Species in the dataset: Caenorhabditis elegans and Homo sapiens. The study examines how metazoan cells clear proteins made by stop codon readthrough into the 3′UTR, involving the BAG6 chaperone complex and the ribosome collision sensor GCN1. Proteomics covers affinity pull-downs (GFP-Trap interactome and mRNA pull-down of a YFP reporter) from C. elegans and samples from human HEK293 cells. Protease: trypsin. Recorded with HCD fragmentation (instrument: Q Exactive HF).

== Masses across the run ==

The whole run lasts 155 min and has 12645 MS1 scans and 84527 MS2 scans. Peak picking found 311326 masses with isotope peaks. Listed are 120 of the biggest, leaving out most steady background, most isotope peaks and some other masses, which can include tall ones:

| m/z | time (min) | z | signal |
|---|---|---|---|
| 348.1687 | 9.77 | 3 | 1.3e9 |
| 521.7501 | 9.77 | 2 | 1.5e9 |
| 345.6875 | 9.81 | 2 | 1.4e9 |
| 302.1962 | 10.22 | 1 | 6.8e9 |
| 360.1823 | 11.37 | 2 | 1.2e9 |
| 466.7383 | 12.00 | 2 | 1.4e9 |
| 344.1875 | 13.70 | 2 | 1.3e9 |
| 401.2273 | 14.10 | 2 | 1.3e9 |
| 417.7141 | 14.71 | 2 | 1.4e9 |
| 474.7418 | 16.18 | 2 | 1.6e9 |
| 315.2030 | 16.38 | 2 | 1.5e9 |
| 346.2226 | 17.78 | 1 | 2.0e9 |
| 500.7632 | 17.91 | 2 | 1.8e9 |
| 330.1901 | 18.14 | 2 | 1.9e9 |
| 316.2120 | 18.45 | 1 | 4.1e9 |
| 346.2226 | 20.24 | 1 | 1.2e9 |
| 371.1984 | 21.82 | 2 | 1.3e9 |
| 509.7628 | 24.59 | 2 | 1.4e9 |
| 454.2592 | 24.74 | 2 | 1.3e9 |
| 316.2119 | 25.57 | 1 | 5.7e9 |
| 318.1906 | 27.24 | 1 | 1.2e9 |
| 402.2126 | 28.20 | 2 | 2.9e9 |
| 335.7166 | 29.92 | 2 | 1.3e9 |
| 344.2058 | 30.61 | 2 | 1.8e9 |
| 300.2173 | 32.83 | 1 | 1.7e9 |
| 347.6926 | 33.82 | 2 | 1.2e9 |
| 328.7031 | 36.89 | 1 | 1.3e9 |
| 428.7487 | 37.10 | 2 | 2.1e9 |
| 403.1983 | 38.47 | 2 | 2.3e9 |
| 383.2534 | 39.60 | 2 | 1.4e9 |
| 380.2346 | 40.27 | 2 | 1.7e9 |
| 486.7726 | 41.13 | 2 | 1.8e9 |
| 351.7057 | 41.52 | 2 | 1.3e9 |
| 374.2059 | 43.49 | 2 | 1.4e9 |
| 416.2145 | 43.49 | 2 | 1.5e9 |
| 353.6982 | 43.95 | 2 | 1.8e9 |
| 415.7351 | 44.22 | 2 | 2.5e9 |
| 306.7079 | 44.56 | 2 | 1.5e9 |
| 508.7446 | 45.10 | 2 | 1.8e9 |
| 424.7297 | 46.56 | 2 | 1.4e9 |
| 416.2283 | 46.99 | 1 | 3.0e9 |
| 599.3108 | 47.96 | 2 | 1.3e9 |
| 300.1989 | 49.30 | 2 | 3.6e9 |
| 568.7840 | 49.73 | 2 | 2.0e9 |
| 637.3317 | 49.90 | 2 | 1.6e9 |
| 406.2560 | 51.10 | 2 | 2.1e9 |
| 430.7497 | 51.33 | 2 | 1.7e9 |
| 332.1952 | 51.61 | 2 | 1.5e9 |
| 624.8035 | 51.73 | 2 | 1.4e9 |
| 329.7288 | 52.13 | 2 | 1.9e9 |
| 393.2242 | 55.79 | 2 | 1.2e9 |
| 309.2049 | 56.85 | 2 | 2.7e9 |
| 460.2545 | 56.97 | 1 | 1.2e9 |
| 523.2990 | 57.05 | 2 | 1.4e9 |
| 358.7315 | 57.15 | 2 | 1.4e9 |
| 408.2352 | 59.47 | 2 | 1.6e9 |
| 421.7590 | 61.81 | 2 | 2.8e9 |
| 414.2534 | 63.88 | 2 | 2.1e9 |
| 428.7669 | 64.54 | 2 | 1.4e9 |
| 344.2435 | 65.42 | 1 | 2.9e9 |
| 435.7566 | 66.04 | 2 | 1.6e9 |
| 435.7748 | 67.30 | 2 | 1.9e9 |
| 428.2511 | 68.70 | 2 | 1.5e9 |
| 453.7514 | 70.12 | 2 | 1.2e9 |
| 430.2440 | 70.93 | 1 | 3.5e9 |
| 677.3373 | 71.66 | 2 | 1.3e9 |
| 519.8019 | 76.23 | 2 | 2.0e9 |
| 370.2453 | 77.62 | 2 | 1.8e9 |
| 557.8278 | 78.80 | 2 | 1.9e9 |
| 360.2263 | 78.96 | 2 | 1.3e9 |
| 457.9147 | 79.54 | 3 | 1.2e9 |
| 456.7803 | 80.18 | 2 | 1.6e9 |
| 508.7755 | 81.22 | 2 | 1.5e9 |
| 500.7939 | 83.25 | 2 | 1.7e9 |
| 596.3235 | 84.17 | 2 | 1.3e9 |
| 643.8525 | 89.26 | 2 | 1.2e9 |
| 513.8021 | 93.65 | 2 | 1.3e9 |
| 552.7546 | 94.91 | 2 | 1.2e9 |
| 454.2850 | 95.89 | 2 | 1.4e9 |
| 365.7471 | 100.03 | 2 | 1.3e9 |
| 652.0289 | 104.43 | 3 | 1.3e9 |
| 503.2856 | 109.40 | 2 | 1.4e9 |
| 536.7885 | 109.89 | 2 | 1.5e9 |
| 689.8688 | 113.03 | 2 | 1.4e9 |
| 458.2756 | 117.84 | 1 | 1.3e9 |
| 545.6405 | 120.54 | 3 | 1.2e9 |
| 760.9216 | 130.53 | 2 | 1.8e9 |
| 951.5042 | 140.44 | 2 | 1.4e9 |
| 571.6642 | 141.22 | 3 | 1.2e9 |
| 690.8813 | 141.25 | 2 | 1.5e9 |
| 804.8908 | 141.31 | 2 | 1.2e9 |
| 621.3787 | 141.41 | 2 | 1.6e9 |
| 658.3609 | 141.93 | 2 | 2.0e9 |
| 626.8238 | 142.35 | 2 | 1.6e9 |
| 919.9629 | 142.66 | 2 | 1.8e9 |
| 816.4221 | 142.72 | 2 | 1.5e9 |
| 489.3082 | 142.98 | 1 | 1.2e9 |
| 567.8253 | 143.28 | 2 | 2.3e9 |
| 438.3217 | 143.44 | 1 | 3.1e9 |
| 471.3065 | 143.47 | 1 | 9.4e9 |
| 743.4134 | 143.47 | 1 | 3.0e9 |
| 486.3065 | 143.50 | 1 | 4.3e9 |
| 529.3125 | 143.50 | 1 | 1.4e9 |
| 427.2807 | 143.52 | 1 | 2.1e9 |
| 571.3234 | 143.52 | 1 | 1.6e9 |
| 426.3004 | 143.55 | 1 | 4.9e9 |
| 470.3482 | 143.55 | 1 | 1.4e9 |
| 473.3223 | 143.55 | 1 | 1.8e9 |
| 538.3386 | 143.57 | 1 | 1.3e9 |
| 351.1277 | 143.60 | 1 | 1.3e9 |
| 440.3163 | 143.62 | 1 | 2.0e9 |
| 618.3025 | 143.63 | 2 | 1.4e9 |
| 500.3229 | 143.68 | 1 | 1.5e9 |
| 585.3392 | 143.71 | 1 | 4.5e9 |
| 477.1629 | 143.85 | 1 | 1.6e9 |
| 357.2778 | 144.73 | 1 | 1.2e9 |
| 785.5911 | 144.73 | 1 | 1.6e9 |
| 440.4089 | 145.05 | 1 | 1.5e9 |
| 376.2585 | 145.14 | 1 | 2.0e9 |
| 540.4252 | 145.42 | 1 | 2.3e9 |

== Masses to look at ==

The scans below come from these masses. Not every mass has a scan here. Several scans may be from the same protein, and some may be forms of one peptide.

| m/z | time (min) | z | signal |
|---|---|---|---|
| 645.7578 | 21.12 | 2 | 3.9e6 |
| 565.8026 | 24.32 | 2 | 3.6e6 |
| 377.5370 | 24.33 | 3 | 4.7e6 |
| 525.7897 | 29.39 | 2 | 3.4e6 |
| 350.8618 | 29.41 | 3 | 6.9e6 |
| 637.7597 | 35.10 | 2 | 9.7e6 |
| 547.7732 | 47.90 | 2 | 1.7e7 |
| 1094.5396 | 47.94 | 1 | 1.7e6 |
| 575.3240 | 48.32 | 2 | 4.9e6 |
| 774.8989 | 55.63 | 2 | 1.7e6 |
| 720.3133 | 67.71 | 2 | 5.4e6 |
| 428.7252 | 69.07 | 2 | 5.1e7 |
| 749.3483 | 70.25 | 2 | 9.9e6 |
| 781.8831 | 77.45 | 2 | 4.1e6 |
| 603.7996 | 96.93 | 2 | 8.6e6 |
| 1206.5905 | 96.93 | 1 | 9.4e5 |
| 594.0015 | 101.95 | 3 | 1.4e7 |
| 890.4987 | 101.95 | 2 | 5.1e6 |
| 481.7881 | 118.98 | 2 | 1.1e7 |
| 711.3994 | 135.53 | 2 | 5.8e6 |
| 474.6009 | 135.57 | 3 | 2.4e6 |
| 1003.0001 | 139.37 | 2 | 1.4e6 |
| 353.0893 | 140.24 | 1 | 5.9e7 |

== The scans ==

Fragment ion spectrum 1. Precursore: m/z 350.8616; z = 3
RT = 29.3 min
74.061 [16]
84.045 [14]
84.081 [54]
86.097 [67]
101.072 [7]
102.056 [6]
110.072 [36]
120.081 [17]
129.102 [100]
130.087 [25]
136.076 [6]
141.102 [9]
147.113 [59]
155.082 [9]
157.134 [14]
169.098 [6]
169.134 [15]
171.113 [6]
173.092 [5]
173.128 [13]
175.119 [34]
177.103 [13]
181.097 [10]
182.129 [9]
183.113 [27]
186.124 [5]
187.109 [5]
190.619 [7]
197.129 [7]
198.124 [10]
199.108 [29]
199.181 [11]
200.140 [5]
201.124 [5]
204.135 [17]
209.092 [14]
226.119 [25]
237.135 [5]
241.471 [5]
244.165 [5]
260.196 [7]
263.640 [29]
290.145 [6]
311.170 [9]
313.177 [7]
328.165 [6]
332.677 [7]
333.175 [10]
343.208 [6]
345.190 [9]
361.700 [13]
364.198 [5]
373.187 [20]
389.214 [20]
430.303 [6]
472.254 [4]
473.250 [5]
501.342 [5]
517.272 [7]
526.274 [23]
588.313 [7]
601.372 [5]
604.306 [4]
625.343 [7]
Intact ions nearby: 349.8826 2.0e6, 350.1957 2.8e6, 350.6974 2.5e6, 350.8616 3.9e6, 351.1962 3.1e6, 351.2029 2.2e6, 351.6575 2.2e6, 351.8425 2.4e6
Candidate sequences:
1. QVTPVHVDR (confidence 0.99)
Source protein: GOST seven transmembrane domain-containing protein (C52B9.4, Q22938)
What each peak is: {"74.061": "immonium T", "84.045": "immonium Q-NH3", "101.072": "a(1)", "110.072": "immonium H", "175.119": "y(1)", "200.140": "a(2)", "241.471": "y(6)^3", "263.640": "y(4)^2", "290.145": "y(2)", "311.170": "b(3)-H2O", "313.177": "y(5)^2", "345.190": "precursor-NH3^3", "361.700": "y(6)^2", "389.214": "y(3)", "526.274": "y(4)", "625.343": "y(5)"}

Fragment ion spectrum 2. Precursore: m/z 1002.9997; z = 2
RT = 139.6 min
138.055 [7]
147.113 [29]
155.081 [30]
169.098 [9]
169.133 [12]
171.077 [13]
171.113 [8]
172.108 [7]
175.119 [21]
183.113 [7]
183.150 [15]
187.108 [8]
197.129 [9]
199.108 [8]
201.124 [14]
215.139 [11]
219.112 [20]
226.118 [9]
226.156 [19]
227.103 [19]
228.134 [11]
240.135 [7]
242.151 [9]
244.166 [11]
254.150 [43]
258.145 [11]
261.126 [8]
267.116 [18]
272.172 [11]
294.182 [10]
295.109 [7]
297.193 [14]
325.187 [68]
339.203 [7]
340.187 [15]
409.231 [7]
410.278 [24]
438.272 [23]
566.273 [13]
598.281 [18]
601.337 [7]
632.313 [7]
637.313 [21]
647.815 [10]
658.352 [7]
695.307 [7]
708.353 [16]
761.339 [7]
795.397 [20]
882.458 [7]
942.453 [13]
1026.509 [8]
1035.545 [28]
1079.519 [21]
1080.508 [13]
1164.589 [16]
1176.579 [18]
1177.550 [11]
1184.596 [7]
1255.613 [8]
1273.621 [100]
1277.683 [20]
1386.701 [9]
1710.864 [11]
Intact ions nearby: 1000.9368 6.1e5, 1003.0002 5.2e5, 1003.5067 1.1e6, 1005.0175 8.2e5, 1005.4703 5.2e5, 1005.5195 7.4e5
Candidate sequences:
1. YMPGVALPPHFSPFTSEK (confidence 0.99)
Source protein: Pescadillo homolog (lpd-7, Q95Y89)
What each peak is: {"147.113": "y(1)", "228.134": "int. GVA", "254.150": "int. PGV", "258.145": "y(2)-H2O", "267.116": "a(2)", "295.109": "b(2)", "325.187": "int. PGVA", "438.272": "int. PGVAL", "566.273": "int. PPHFS", "637.313": "y(11)^2", "708.353": "y(6)", "795.397": "y(7)", "942.453": "y(8)", "1079.519": "y(9)", "1176.579": "y(10)", "1255.613": "y(11)-H2O", "1273.621": "y(11)", "1386.701": "y(12)", "1710.864": "y(16)"}

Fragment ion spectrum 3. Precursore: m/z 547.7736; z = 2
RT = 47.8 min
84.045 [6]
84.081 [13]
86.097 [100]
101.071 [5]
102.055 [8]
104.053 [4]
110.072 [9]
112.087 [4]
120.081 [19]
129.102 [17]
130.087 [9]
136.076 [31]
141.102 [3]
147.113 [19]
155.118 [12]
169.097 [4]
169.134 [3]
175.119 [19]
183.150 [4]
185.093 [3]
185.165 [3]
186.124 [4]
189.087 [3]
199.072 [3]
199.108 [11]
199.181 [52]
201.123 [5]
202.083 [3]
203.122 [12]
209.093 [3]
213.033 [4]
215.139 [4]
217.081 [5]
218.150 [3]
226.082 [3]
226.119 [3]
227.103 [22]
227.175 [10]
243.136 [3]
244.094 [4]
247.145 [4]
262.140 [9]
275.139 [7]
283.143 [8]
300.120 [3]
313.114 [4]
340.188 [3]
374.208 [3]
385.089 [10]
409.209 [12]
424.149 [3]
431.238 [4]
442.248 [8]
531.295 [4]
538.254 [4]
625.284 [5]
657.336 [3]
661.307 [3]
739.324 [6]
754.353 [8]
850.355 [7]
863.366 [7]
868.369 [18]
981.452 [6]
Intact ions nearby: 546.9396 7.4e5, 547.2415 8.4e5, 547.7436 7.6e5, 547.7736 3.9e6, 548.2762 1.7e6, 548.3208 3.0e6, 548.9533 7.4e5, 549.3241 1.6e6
Candidate sequences:
1. IIENSEFDK (confidence 0.99)
Source protein: Lipoprotein (CELE_F36H12.5, O76715)
What each peak is: {"84.045": "immonium E-H2O", "84.081": "immonium K-NH3", "86.097": "immonium L/I", "102.055": "immonium E", "120.081": "immonium F", "129.102": "y(1)-H2O", "130.087": "y(1)-NH3", "147.113": "y(1)", "189.087": "int. SE-CO", "199.072": "int. SE-H2O", "199.181": "a(2)", "202.083": "int. NS", "215.139": "int. IE-CO", "217.081": "int. SE", "226.082": "int. EN-H2O", "227.175": "b(2)", "243.136": "int. IE", "244.094": "int. EN", "262.140": "y(2)", "409.209": "y(3)", "538.254": "y(4)", "625.284": "y(5)", "739.324": "y(6)", "850.355": "y(7)-H2O", "868.369": "y(7)", "981.452": "y(8)"}

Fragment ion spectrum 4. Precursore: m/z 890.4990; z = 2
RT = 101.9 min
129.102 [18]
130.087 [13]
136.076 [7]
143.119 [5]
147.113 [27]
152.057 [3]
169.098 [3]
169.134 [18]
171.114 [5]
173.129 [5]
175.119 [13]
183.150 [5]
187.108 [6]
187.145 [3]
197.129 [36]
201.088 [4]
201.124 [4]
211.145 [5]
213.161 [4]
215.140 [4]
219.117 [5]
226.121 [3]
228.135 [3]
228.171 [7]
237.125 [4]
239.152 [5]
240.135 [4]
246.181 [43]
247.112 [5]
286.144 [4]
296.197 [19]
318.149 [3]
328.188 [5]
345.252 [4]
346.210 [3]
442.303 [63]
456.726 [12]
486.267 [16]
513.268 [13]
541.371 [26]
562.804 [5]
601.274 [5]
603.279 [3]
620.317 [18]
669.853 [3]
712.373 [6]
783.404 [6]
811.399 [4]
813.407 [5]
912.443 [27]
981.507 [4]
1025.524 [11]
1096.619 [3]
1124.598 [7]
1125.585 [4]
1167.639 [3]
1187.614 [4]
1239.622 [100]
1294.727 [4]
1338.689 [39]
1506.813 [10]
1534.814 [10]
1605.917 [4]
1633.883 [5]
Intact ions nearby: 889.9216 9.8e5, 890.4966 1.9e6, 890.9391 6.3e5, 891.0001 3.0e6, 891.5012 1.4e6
Candidate sequences:
1. VRTEPEAEIVDVPVVK (confidence 0.99)
Source protein: Moesin/ezrin/radixin homolog 1 (frm-1, G5EEG8)
What each peak is: {"129.102": "y(1)-H2O", "130.087": "y(1)-NH3", "147.113": "y(1)", "169.134": "int. VP-CO", "197.129": "int. VP", "201.088": "int. EA", "213.161": "int. IV", "228.171": "y(2)-H2O", "239.152": "b(2)-NH3", "246.181": "y(2)", "296.197": "int. VPV", "328.188": "int. IVD", "345.252": "y(3)", "442.303": "y(4)", "456.726": "b(8)^2", "486.267": "b(4)", "513.268": "b(9)^2", "541.371": "y(5)", "562.804": "b(10)^2", "620.317": "b(11)^2", "669.853": "b(12)^2", "783.404": "b(7)", "912.443": "b(8)", "1025.524": "b(9)", "1124.598": "b(10)", "1239.622": "b(11)", "1294.727": "y(12)", "1338.689": "b(12)", "1506.813": "y(14)-H2O", "1534.814": "b(14)", "1633.883": "b(15)"}

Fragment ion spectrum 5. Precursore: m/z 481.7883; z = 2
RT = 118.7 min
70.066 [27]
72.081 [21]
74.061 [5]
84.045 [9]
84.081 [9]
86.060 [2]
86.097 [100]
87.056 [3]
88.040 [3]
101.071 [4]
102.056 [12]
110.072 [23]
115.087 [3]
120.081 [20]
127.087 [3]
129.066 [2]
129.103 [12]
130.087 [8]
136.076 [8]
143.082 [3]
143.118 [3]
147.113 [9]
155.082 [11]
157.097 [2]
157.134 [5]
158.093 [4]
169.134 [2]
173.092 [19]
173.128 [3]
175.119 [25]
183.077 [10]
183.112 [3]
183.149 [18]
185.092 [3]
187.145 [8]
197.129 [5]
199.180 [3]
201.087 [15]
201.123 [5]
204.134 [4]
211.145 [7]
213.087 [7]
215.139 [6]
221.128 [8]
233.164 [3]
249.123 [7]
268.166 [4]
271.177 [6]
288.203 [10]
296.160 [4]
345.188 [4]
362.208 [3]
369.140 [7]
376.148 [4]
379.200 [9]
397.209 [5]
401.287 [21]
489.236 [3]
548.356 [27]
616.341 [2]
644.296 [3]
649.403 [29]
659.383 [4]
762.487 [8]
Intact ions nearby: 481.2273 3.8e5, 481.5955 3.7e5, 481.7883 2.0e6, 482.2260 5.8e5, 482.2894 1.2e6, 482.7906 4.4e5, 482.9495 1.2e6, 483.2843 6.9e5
Candidate sequences:
1. EALTFIIR (confidence 0.99)
Source protein: Pescadillo homolog (lpd-7, Q95Y89)
What each peak is: {"74.061": "immonium T", "84.045": "immonium E-H2O", "86.097": "immonium L/I", "102.056": "a(1)", "120.081": "immonium F", "158.093": "y(1)-NH3", "173.092": "a(2)", "175.119": "y(1)", "183.077": "b(2)-H2O", "187.145": "int. LT-CO", "197.129": "int. LT-H2O", "201.087": "b(2)", "215.139": "int. LT", "221.128": "int. TF-CO", "249.123": "int. TF", "271.177": "y(2)-NH3", "288.203": "y(2)", "296.160": "b(3)-H2O", "362.208": "int. LTF", "397.209": "b(4)-H2O", "401.287": "y(3)", "548.356": "y(4)", "649.403": "y(5)", "762.487": "y(6)"}

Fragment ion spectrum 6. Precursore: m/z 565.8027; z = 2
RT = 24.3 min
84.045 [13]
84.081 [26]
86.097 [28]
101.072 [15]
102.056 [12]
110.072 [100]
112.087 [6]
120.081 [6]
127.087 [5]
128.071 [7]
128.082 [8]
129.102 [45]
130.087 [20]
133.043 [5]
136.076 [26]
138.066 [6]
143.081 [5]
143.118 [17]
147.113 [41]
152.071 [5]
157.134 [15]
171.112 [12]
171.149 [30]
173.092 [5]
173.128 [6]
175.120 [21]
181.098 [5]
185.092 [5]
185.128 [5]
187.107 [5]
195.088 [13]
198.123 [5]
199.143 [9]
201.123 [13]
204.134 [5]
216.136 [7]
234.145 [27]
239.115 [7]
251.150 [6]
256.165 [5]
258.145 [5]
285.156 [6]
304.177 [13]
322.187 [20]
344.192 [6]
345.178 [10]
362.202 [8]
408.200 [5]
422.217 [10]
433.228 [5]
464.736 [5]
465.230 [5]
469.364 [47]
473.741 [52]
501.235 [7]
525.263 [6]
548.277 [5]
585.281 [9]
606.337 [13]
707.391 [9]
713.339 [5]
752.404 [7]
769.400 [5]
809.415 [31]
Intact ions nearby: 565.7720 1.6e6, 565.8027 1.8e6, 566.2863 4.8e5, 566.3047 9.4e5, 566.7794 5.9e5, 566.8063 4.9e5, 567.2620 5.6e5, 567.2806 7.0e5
Candidate sequences:
1. ALHGGGLYQSK (confidence 0.99)
Source protein: CCHC-type domain-containing protein (egc-2, Q18244)
What each peak is: {"84.045": "immonium Q-NH3", "84.081": "immonium K-NH3", "86.097": "immonium L/I", "101.072": "immonium Q", "110.072": "immonium H", "129.102": "y(1)-H2O", "130.087": "y(1)-NH3", "136.076": "immonium Y", "143.118": "int. GL-CO", "147.113": "y(1)", "157.134": "a(2)", "171.112": "int. GL", "185.128": "b(2)", "195.088": "int. HG", "216.136": "y(2)-H2O", "234.145": "y(2)", "251.150": "int. LH", "285.156": "int. GGGL", "304.177": "b(3)-H2O", "322.187": "b(3)", "344.192": "y(3)-H2O", "345.178": "y(3)-NH3", "362.202": "y(3)", "464.736": "y(9)-H2O^2", "465.230": "y(9)-NH3^2", "473.741": "y(9)^2", "525.263": "y(4)", "606.337": "b(7)", "769.400": "b(8)", "809.415": "y(8)"}

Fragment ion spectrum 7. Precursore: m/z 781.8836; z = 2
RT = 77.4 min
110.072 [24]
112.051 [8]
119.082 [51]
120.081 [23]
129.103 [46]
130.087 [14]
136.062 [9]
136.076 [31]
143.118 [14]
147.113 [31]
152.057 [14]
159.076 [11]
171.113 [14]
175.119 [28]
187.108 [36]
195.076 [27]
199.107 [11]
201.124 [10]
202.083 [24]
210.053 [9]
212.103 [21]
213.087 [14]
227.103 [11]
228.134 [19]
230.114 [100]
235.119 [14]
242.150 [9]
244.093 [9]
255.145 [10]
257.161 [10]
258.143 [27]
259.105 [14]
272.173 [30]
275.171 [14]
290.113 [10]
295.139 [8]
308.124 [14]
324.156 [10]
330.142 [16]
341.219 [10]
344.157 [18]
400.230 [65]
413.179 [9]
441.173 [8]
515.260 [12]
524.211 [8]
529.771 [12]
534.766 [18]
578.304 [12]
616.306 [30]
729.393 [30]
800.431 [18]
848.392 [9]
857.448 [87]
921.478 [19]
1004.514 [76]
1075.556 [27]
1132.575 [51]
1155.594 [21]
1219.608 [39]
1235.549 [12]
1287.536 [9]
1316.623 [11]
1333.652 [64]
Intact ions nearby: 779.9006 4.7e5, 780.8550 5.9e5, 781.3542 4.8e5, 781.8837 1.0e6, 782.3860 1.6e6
Candidate sequences:
1. TQNSGAFGALTDQPR (confidence 0.99)
Source protein: CCHC-type domain-containing protein (egc-2, Q18244)
What each peak is: {"120.081": "immonium F", "175.119": "y(1)", "202.083": "int. NS", "212.103": "b(2)-H2O", "213.087": "b(2)-NH3", "230.114": "b(2)", "242.150": "int. GAL", "244.093": "int. DQ", "255.145": "y(2)-NH3", "259.105": "int. NSG", "272.173": "y(2)", "330.142": "int. QNS", "344.157": "b(3)", "400.230": "y(3)", "413.179": "b(4)-H2O", "515.260": "y(4)", "529.771": "y(10)-NH3^2", "616.306": "y(5)", "729.393": "y(6)", "800.431": "y(7)", "857.448": "y(8)", "1004.514": "y(9)", "1075.556": "y(10)", "1132.575": "y(11)", "1219.608": "y(12)", "1316.623": "y(13)-NH3", "1333.652": "y(13)"}

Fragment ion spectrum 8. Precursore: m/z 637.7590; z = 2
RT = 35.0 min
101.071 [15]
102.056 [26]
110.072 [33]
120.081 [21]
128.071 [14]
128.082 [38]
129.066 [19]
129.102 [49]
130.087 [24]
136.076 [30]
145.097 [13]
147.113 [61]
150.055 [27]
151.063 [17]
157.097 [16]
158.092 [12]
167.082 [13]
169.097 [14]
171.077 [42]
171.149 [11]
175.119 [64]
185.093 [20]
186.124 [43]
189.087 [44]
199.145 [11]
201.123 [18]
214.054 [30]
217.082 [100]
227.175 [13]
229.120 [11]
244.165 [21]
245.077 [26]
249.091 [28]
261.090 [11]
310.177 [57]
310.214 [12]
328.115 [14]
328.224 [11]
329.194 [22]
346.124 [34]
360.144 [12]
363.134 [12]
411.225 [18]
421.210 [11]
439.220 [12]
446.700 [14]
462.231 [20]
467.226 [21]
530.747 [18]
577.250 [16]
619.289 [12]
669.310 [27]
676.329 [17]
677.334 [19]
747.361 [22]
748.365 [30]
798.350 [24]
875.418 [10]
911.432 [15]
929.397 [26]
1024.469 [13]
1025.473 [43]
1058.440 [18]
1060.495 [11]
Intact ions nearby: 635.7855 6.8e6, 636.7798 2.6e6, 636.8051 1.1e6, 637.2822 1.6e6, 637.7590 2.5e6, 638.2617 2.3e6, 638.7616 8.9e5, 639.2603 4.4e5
Candidate sequences:
1. TDEMETEEYK (confidence 0.99)
Source protein: Pescadillo homolog (lpd-7, Q95Y89)
What each peak is: {"102.056": "immonium E", "129.102": "y(1)-H2O", "130.087": "y(1)-NH3", "136.076": "immonium Y", "147.113": "y(1)", "189.087": "a(2)", "217.082": "b(2)", "310.177": "y(2)", "328.115": "b(3)-H2O", "346.124": "b(3)", "421.210": "y(3)-H2O", "439.220": "y(3)", "669.310": "y(5)", "798.350": "y(6)", "929.397": "y(7)", "1058.440": "y(8)"}

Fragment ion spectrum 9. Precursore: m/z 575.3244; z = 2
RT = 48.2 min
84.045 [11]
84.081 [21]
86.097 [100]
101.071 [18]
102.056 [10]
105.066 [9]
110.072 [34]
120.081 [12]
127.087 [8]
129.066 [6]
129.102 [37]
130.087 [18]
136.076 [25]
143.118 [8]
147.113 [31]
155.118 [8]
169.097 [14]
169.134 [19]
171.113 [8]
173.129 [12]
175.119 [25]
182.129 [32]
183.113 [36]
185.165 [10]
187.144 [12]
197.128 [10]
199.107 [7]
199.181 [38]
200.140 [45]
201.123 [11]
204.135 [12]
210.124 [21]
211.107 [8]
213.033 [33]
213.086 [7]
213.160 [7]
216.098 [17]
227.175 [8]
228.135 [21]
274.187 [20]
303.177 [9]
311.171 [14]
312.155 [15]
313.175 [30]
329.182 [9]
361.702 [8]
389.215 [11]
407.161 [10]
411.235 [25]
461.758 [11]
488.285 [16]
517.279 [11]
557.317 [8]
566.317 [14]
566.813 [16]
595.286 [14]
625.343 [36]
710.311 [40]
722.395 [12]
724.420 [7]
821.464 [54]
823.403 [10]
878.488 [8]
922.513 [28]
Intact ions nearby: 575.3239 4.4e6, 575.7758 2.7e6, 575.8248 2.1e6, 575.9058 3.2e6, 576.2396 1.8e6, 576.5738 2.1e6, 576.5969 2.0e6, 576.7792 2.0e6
Relative to scan 1, this peptide measures about 99.07 Da heavier. Shifted by that mass, divided by the ion's charge: scan 1's y(1) to 274.187 (y(2) here), y(2) to 389.215 (y(3) here), y(3) to 488.285 (y(4) here), y(4) to 625.343 (y(5) here), y(4)^2 to 313.175 (y(5)^2 here).
Candidate sequences:
1. QVTPVHVDRV (confidence 0.99)
Source protein: GOST seven transmembrane domain-containing protein (C52B9.4, Q22938)
What each peak is: {"84.045": "immonium Q-NH3", "101.071": "a(1)", "110.072": "immonium H", "200.140": "a(2)", "210.124": "b(2)-H2O", "211.107": "b(2)-NH3", "228.135": "b(2)", "274.187": "y(2)", "311.171": "b(3)-H2O", "312.155": "b(3)-NH3", "313.175": "y(5)^2", "329.182": "b(3)", "389.215": "y(3)", "411.235": "y(7)^2", "461.758": "y(8)^2", "488.285": "y(4)", "566.317": "precursor-H2O^2", "566.813": "precursor-NH3^2", "625.343": "y(5)", "821.464": "y(7)", "922.513": "y(8)"}

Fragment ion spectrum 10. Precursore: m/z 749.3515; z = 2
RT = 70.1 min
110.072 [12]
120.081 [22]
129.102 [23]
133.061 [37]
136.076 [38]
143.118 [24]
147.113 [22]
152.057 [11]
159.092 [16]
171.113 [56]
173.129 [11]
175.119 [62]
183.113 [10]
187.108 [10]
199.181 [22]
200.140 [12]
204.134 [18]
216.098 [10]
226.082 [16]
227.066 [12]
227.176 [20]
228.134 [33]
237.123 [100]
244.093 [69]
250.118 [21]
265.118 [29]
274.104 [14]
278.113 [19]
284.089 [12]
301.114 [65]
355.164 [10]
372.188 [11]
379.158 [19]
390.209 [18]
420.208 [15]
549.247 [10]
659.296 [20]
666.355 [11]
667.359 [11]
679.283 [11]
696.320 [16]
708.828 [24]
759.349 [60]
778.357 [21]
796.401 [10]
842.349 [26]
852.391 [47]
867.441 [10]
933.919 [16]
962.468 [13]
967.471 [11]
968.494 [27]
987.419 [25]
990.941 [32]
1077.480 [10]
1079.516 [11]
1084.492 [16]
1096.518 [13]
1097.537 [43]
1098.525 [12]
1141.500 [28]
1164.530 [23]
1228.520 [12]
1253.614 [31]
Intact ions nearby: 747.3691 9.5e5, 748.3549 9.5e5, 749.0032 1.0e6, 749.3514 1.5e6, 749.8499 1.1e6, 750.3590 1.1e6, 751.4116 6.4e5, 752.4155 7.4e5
Candidate sequences:
1. VAVSDALYM(ox)NNER (confidence 0.90)
Source protein: CCHC-type domain-containing protein (egc-2, Q18244)
What each peak is: {"136.076": "immonium Y", "143.118": "a(2)", "171.113": "b(2)", "175.119": "y(1)", "679.283": "y(5)", "842.349": "y(6)", "962.468": "y(8)-CH4SO", "1141.500": "y(9)", "1164.530": "y(10)-CH4SO", "1228.520": "y(10)"}

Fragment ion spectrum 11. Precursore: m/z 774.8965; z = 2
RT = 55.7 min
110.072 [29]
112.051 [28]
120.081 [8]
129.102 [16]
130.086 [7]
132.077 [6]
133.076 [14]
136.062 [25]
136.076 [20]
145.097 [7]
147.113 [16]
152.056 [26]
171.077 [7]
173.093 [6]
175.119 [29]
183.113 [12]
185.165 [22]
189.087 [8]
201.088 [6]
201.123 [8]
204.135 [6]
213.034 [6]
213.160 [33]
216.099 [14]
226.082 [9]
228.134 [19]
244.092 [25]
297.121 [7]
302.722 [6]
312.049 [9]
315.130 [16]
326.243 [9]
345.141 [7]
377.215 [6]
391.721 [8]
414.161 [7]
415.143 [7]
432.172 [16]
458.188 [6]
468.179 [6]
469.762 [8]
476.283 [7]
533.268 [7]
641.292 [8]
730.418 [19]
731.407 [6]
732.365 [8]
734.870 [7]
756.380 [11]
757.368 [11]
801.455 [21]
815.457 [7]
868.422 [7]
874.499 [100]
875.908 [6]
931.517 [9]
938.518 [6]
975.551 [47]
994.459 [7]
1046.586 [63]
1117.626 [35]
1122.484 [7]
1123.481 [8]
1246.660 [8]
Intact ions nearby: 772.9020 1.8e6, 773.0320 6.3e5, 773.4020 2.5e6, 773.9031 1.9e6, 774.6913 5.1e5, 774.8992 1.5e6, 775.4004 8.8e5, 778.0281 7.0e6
Candidate sequences:
1. STNEAATPTTVVTTR (confidence 0.99)
Source protein: Moesin/ezrin/radixin homolog 1 (frm-1, G5EEG8)
What each peak is: {"171.077": "b(2)-H2O", "175.119": "y(1)", "189.087": "b(2)", "297.121": "int. NEA-H2O", "315.130": "int. NEA", "345.141": "int. TNE", "377.215": "y(3)", "414.161": "b(4)-H2O", "415.143": "b(4)-NH3", "432.172": "b(4)", "476.283": "y(4)", "874.499": "y(8)", "975.551": "y(9)", "1046.586": "y(10)", "1117.626": "y(11)", "1246.660": "y(12)"}

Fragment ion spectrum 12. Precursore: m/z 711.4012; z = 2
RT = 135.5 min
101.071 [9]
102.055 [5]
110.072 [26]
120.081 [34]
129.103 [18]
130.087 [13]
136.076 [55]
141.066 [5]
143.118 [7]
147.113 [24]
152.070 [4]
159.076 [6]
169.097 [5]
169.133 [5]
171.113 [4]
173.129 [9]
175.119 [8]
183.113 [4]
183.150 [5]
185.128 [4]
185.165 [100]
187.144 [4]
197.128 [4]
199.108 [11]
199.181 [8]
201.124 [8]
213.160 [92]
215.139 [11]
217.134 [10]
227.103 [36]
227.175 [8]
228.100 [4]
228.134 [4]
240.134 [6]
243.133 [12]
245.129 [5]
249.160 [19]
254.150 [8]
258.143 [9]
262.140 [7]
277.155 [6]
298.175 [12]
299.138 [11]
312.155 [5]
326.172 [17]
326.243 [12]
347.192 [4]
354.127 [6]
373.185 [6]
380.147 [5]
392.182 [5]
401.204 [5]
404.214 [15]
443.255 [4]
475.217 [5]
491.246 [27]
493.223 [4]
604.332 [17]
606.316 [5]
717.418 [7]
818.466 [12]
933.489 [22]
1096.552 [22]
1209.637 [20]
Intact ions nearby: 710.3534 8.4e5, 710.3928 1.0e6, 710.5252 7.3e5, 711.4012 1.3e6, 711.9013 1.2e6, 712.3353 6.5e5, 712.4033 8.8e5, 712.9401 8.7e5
Candidate sequences:
1. IVLYDTLLSGAEK (confidence 0.99)
Source protein: CAAX prenyl protease 1 homolog (fce-1, Q9XVE5)
What each peak is: {"102.055": "immonium E", "129.103": "y(1)-H2O", "130.087": "y(1)-NH3", "136.076": "immonium Y", "147.113": "y(1)", "173.129": "int. LS-CO", "183.113": "int. LS-H2O", "185.165": "a(2)", "187.144": "int. TL-CO", "197.128": "int. TL-H2O", "199.181": "int. LL-CO", "201.124": "int. LS", "213.160": "b(2)", "215.139": "int. TL", "227.175": "int. LL", "249.160": "int. LY-CO", "258.143": "y(2)-H2O", "277.155": "int. LY", "326.243": "b(3)", "347.192": "y(3)", "380.147": "int. YDT", "392.182": "int. LYD", "404.214": "y(4)", "491.246": "y(5)", "604.332": "b(5)", "717.418": "y(7)", "818.466": "b(7)", "933.489": "y(9)", "1096.552": "y(10)", "1209.637": "y(11)"}

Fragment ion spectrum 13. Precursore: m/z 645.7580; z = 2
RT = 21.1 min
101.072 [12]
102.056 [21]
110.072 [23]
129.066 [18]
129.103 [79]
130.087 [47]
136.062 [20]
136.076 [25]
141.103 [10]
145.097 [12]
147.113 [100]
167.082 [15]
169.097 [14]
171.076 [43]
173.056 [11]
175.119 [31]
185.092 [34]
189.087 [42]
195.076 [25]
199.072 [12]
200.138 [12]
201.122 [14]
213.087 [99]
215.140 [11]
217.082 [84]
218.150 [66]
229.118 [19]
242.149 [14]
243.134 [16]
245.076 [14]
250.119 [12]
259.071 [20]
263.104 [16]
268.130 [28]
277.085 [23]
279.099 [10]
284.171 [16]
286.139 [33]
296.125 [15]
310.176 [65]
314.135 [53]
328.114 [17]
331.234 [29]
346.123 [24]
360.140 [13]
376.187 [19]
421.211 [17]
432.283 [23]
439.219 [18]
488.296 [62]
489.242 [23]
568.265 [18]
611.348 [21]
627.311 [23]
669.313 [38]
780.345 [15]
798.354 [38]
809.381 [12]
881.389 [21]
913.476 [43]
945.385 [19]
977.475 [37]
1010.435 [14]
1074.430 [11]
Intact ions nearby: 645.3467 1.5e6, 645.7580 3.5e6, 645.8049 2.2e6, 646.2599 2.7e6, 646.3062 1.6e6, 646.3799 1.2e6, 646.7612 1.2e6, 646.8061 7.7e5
Against scan 8, this peptide measures about 16.00 Da heavier. Shared peaks include scan 8's b(2), b(3), y(1), y(2), y(3), y(5) and y(6). Shifted by that mass: that scan's y(7) to 945.385, y(8) to 1074.430.
Candidate sequences:
1. TDEM(ox)ETEEYK (confidence 0.99)
Source protein: Pescadillo homolog (lpd-7, Q95Y89)
What each peak is: {"102.056": "immonium E", "129.103": "y(1)-H2O", "130.087": "y(1)-NH3", "136.076": "immonium Y", "147.113": "y(1)", "189.087": "a(2)", "199.072": "b(2)-H2O", "217.082": "b(2)", "310.176": "y(2)", "328.114": "b(3)-H2O", "346.123": "b(3)", "360.140": "int. ETE", "421.211": "y(3)-H2O", "439.219": "y(3)", "568.265": "y(4)", "669.313": "y(5)", "780.345": "y(6)-H2O", "798.354": "y(6)", "881.389": "y(7)-CH4SO", "945.385": "y(7)", "1010.435": "y(8)-CH4SO", "1074.430": "y(8)"}

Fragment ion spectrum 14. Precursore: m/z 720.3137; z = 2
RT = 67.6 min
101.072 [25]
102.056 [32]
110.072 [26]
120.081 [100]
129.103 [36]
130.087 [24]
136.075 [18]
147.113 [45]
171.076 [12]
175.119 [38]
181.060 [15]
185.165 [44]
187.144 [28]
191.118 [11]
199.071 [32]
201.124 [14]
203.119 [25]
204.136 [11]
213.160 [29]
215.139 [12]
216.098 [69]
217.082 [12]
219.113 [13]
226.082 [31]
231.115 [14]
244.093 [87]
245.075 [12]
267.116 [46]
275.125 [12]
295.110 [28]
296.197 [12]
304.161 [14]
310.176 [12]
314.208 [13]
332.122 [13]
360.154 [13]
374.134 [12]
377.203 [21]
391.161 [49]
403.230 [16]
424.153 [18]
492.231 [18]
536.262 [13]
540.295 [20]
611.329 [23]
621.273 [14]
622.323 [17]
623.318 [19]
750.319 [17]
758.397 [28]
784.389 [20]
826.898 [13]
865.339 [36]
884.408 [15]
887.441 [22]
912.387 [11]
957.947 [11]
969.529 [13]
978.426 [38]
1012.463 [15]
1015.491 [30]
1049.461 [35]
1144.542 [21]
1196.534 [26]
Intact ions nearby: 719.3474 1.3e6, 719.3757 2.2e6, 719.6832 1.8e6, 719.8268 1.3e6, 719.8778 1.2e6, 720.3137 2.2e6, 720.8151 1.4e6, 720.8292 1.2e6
Candidate sequences:
1. NEFALDEEDTEK (confidence 0.99)
Source protein: Troponin I 4 (tni-4, O44572)
What each peak is: {"102.056": "immonium E", "120.081": "immonium F", "129.103": "y(1)-H2O", "130.087": "y(1)-NH3", "147.113": "y(1)", "216.098": "a(2)", "226.082": "b(2)-H2O", "244.093": "b(2)", "374.134": "b(3)-NH3", "377.203": "y(3)", "391.161": "b(3)", "492.231": "y(4)", "621.273": "y(5)", "750.319": "y(6)", "865.339": "y(7)", "978.426": "y(8)", "1049.461": "y(9)", "1196.534": "y(10)"}

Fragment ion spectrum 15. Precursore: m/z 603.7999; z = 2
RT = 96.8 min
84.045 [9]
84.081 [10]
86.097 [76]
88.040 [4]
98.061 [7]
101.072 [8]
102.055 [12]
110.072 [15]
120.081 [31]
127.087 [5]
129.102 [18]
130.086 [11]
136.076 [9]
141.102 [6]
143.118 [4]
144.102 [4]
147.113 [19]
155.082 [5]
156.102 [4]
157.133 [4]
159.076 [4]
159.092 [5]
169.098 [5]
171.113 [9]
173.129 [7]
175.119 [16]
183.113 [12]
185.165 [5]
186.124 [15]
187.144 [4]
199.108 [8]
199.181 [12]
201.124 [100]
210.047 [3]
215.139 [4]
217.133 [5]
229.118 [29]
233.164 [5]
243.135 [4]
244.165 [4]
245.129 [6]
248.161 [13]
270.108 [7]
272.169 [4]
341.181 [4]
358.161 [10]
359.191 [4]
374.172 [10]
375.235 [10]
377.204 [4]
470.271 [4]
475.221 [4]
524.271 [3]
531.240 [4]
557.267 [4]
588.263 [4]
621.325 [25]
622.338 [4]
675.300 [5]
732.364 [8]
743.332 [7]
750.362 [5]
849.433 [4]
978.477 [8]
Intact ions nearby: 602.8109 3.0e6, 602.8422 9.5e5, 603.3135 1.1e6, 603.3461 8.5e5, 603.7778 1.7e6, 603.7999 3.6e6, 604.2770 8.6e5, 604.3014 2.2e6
Candidate sequences:
1. DIEVEPFETK (confidence 0.99)
Source protein: CCHC-type domain-containing protein (egc-2, Q18244)
What each peak is: {"84.045": "immonium E-H2O", "84.081": "immonium K-NH3", "86.097": "immonium L/I", "88.040": "a(1)", "102.055": "immonium E", "120.081": "immonium F", "129.102": "y(1)-H2O", "130.086": "y(1)-NH3", "147.113": "y(1)", "201.124": "a(2)", "215.139": "int. IE-CO", "217.133": "int. PF-CO", "229.118": "b(2)", "243.135": "int. IE", "245.129": "int. PF", "248.161": "y(2)", "358.161": "b(3)", "359.191": "y(3)-H2O", "374.172": "int. EPF", "377.204": "y(3)", "475.221": "int. PFET", "524.271": "y(4)", "621.325": "y(5)", "732.364": "y(6)-H2O", "750.362": "y(6)", "849.433": "y(7)", "978.477": "y(8)"}

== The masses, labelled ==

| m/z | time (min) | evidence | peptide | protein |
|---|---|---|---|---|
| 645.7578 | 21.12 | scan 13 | TDEM(ox)ETEEYK | lpd-7 |
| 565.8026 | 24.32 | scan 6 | ALHGGGLYQSK | egc-2 |
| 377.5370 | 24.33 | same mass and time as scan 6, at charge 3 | ALHGGGLYQSK | egc-2 |
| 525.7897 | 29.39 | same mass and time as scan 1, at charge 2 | QVTPVHVDR | C52B9.4 |
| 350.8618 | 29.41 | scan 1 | QVTPVHVDR | C52B9.4 |
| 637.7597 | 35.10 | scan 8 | TDEMETEEYK | lpd-7 |
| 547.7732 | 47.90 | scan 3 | IIENSEFDK | Lipoprotein (O76715) |
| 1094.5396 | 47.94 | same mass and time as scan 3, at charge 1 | IIENSEFDK | Lipoprotein (O76715) |
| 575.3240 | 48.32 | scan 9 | QVTPVHVDRV | C52B9.4 |
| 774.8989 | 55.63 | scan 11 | STNEAATPTTVVTTR | frm-1 |
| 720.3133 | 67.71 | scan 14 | NEFALDEEDTEK | tni-4 |
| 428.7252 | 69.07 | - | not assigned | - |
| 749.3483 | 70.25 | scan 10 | VAVSDALYM(ox)NNER | egc-2 |
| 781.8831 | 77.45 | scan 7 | TQNSGAFGALTDQPR | egc-2 |
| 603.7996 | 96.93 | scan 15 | DIEVEPFETK | egc-2 |
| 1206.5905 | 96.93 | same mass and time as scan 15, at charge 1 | DIEVEPFETK | egc-2 |
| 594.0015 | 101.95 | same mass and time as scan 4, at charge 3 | VRTEPEAEIVDVPVVK | frm-1 |
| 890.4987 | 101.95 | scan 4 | VRTEPEAEIVDVPVVK | frm-1 |
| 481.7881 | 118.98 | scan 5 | EALTFIIR | lpd-7 |
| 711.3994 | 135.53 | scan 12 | IVLYDTLLSGAEK | fce-1 |
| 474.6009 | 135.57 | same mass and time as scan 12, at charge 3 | IVLYDTLLSGAEK | fce-1 |
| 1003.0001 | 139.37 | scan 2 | YMPGVALPPHFSPFTSEK | lpd-7 |
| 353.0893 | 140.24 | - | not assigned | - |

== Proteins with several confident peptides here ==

- Scans 1 and 9: 2 peptides of GOST seven transmembrane domain-containing protein (C52B9.4, Q22938). These scans cover residues 144-153 of its 558 residues.
- Scans 2, 5, 8 and 13: 3 peptides of Pescadillo homolog (lpd-7, Q95Y89). These scans cover residues 256-265, 328-335 and 396-413 of its 531 residues.
- Scans 4 and 11: 2 peptides of Moesin/ezrin/radixin homolog 1 (frm-1, G5EEG8). These scans cover residues 774-788 and 1181-1196 of its 4648 residues.
- Scans 6, 7, 10 and 15: 4 peptides of CCHC-type domain-containing protein (egc-2, Q18244). These scans cover residues 36-50, 106-118, 198-207 and 223-233 of its 386 residues.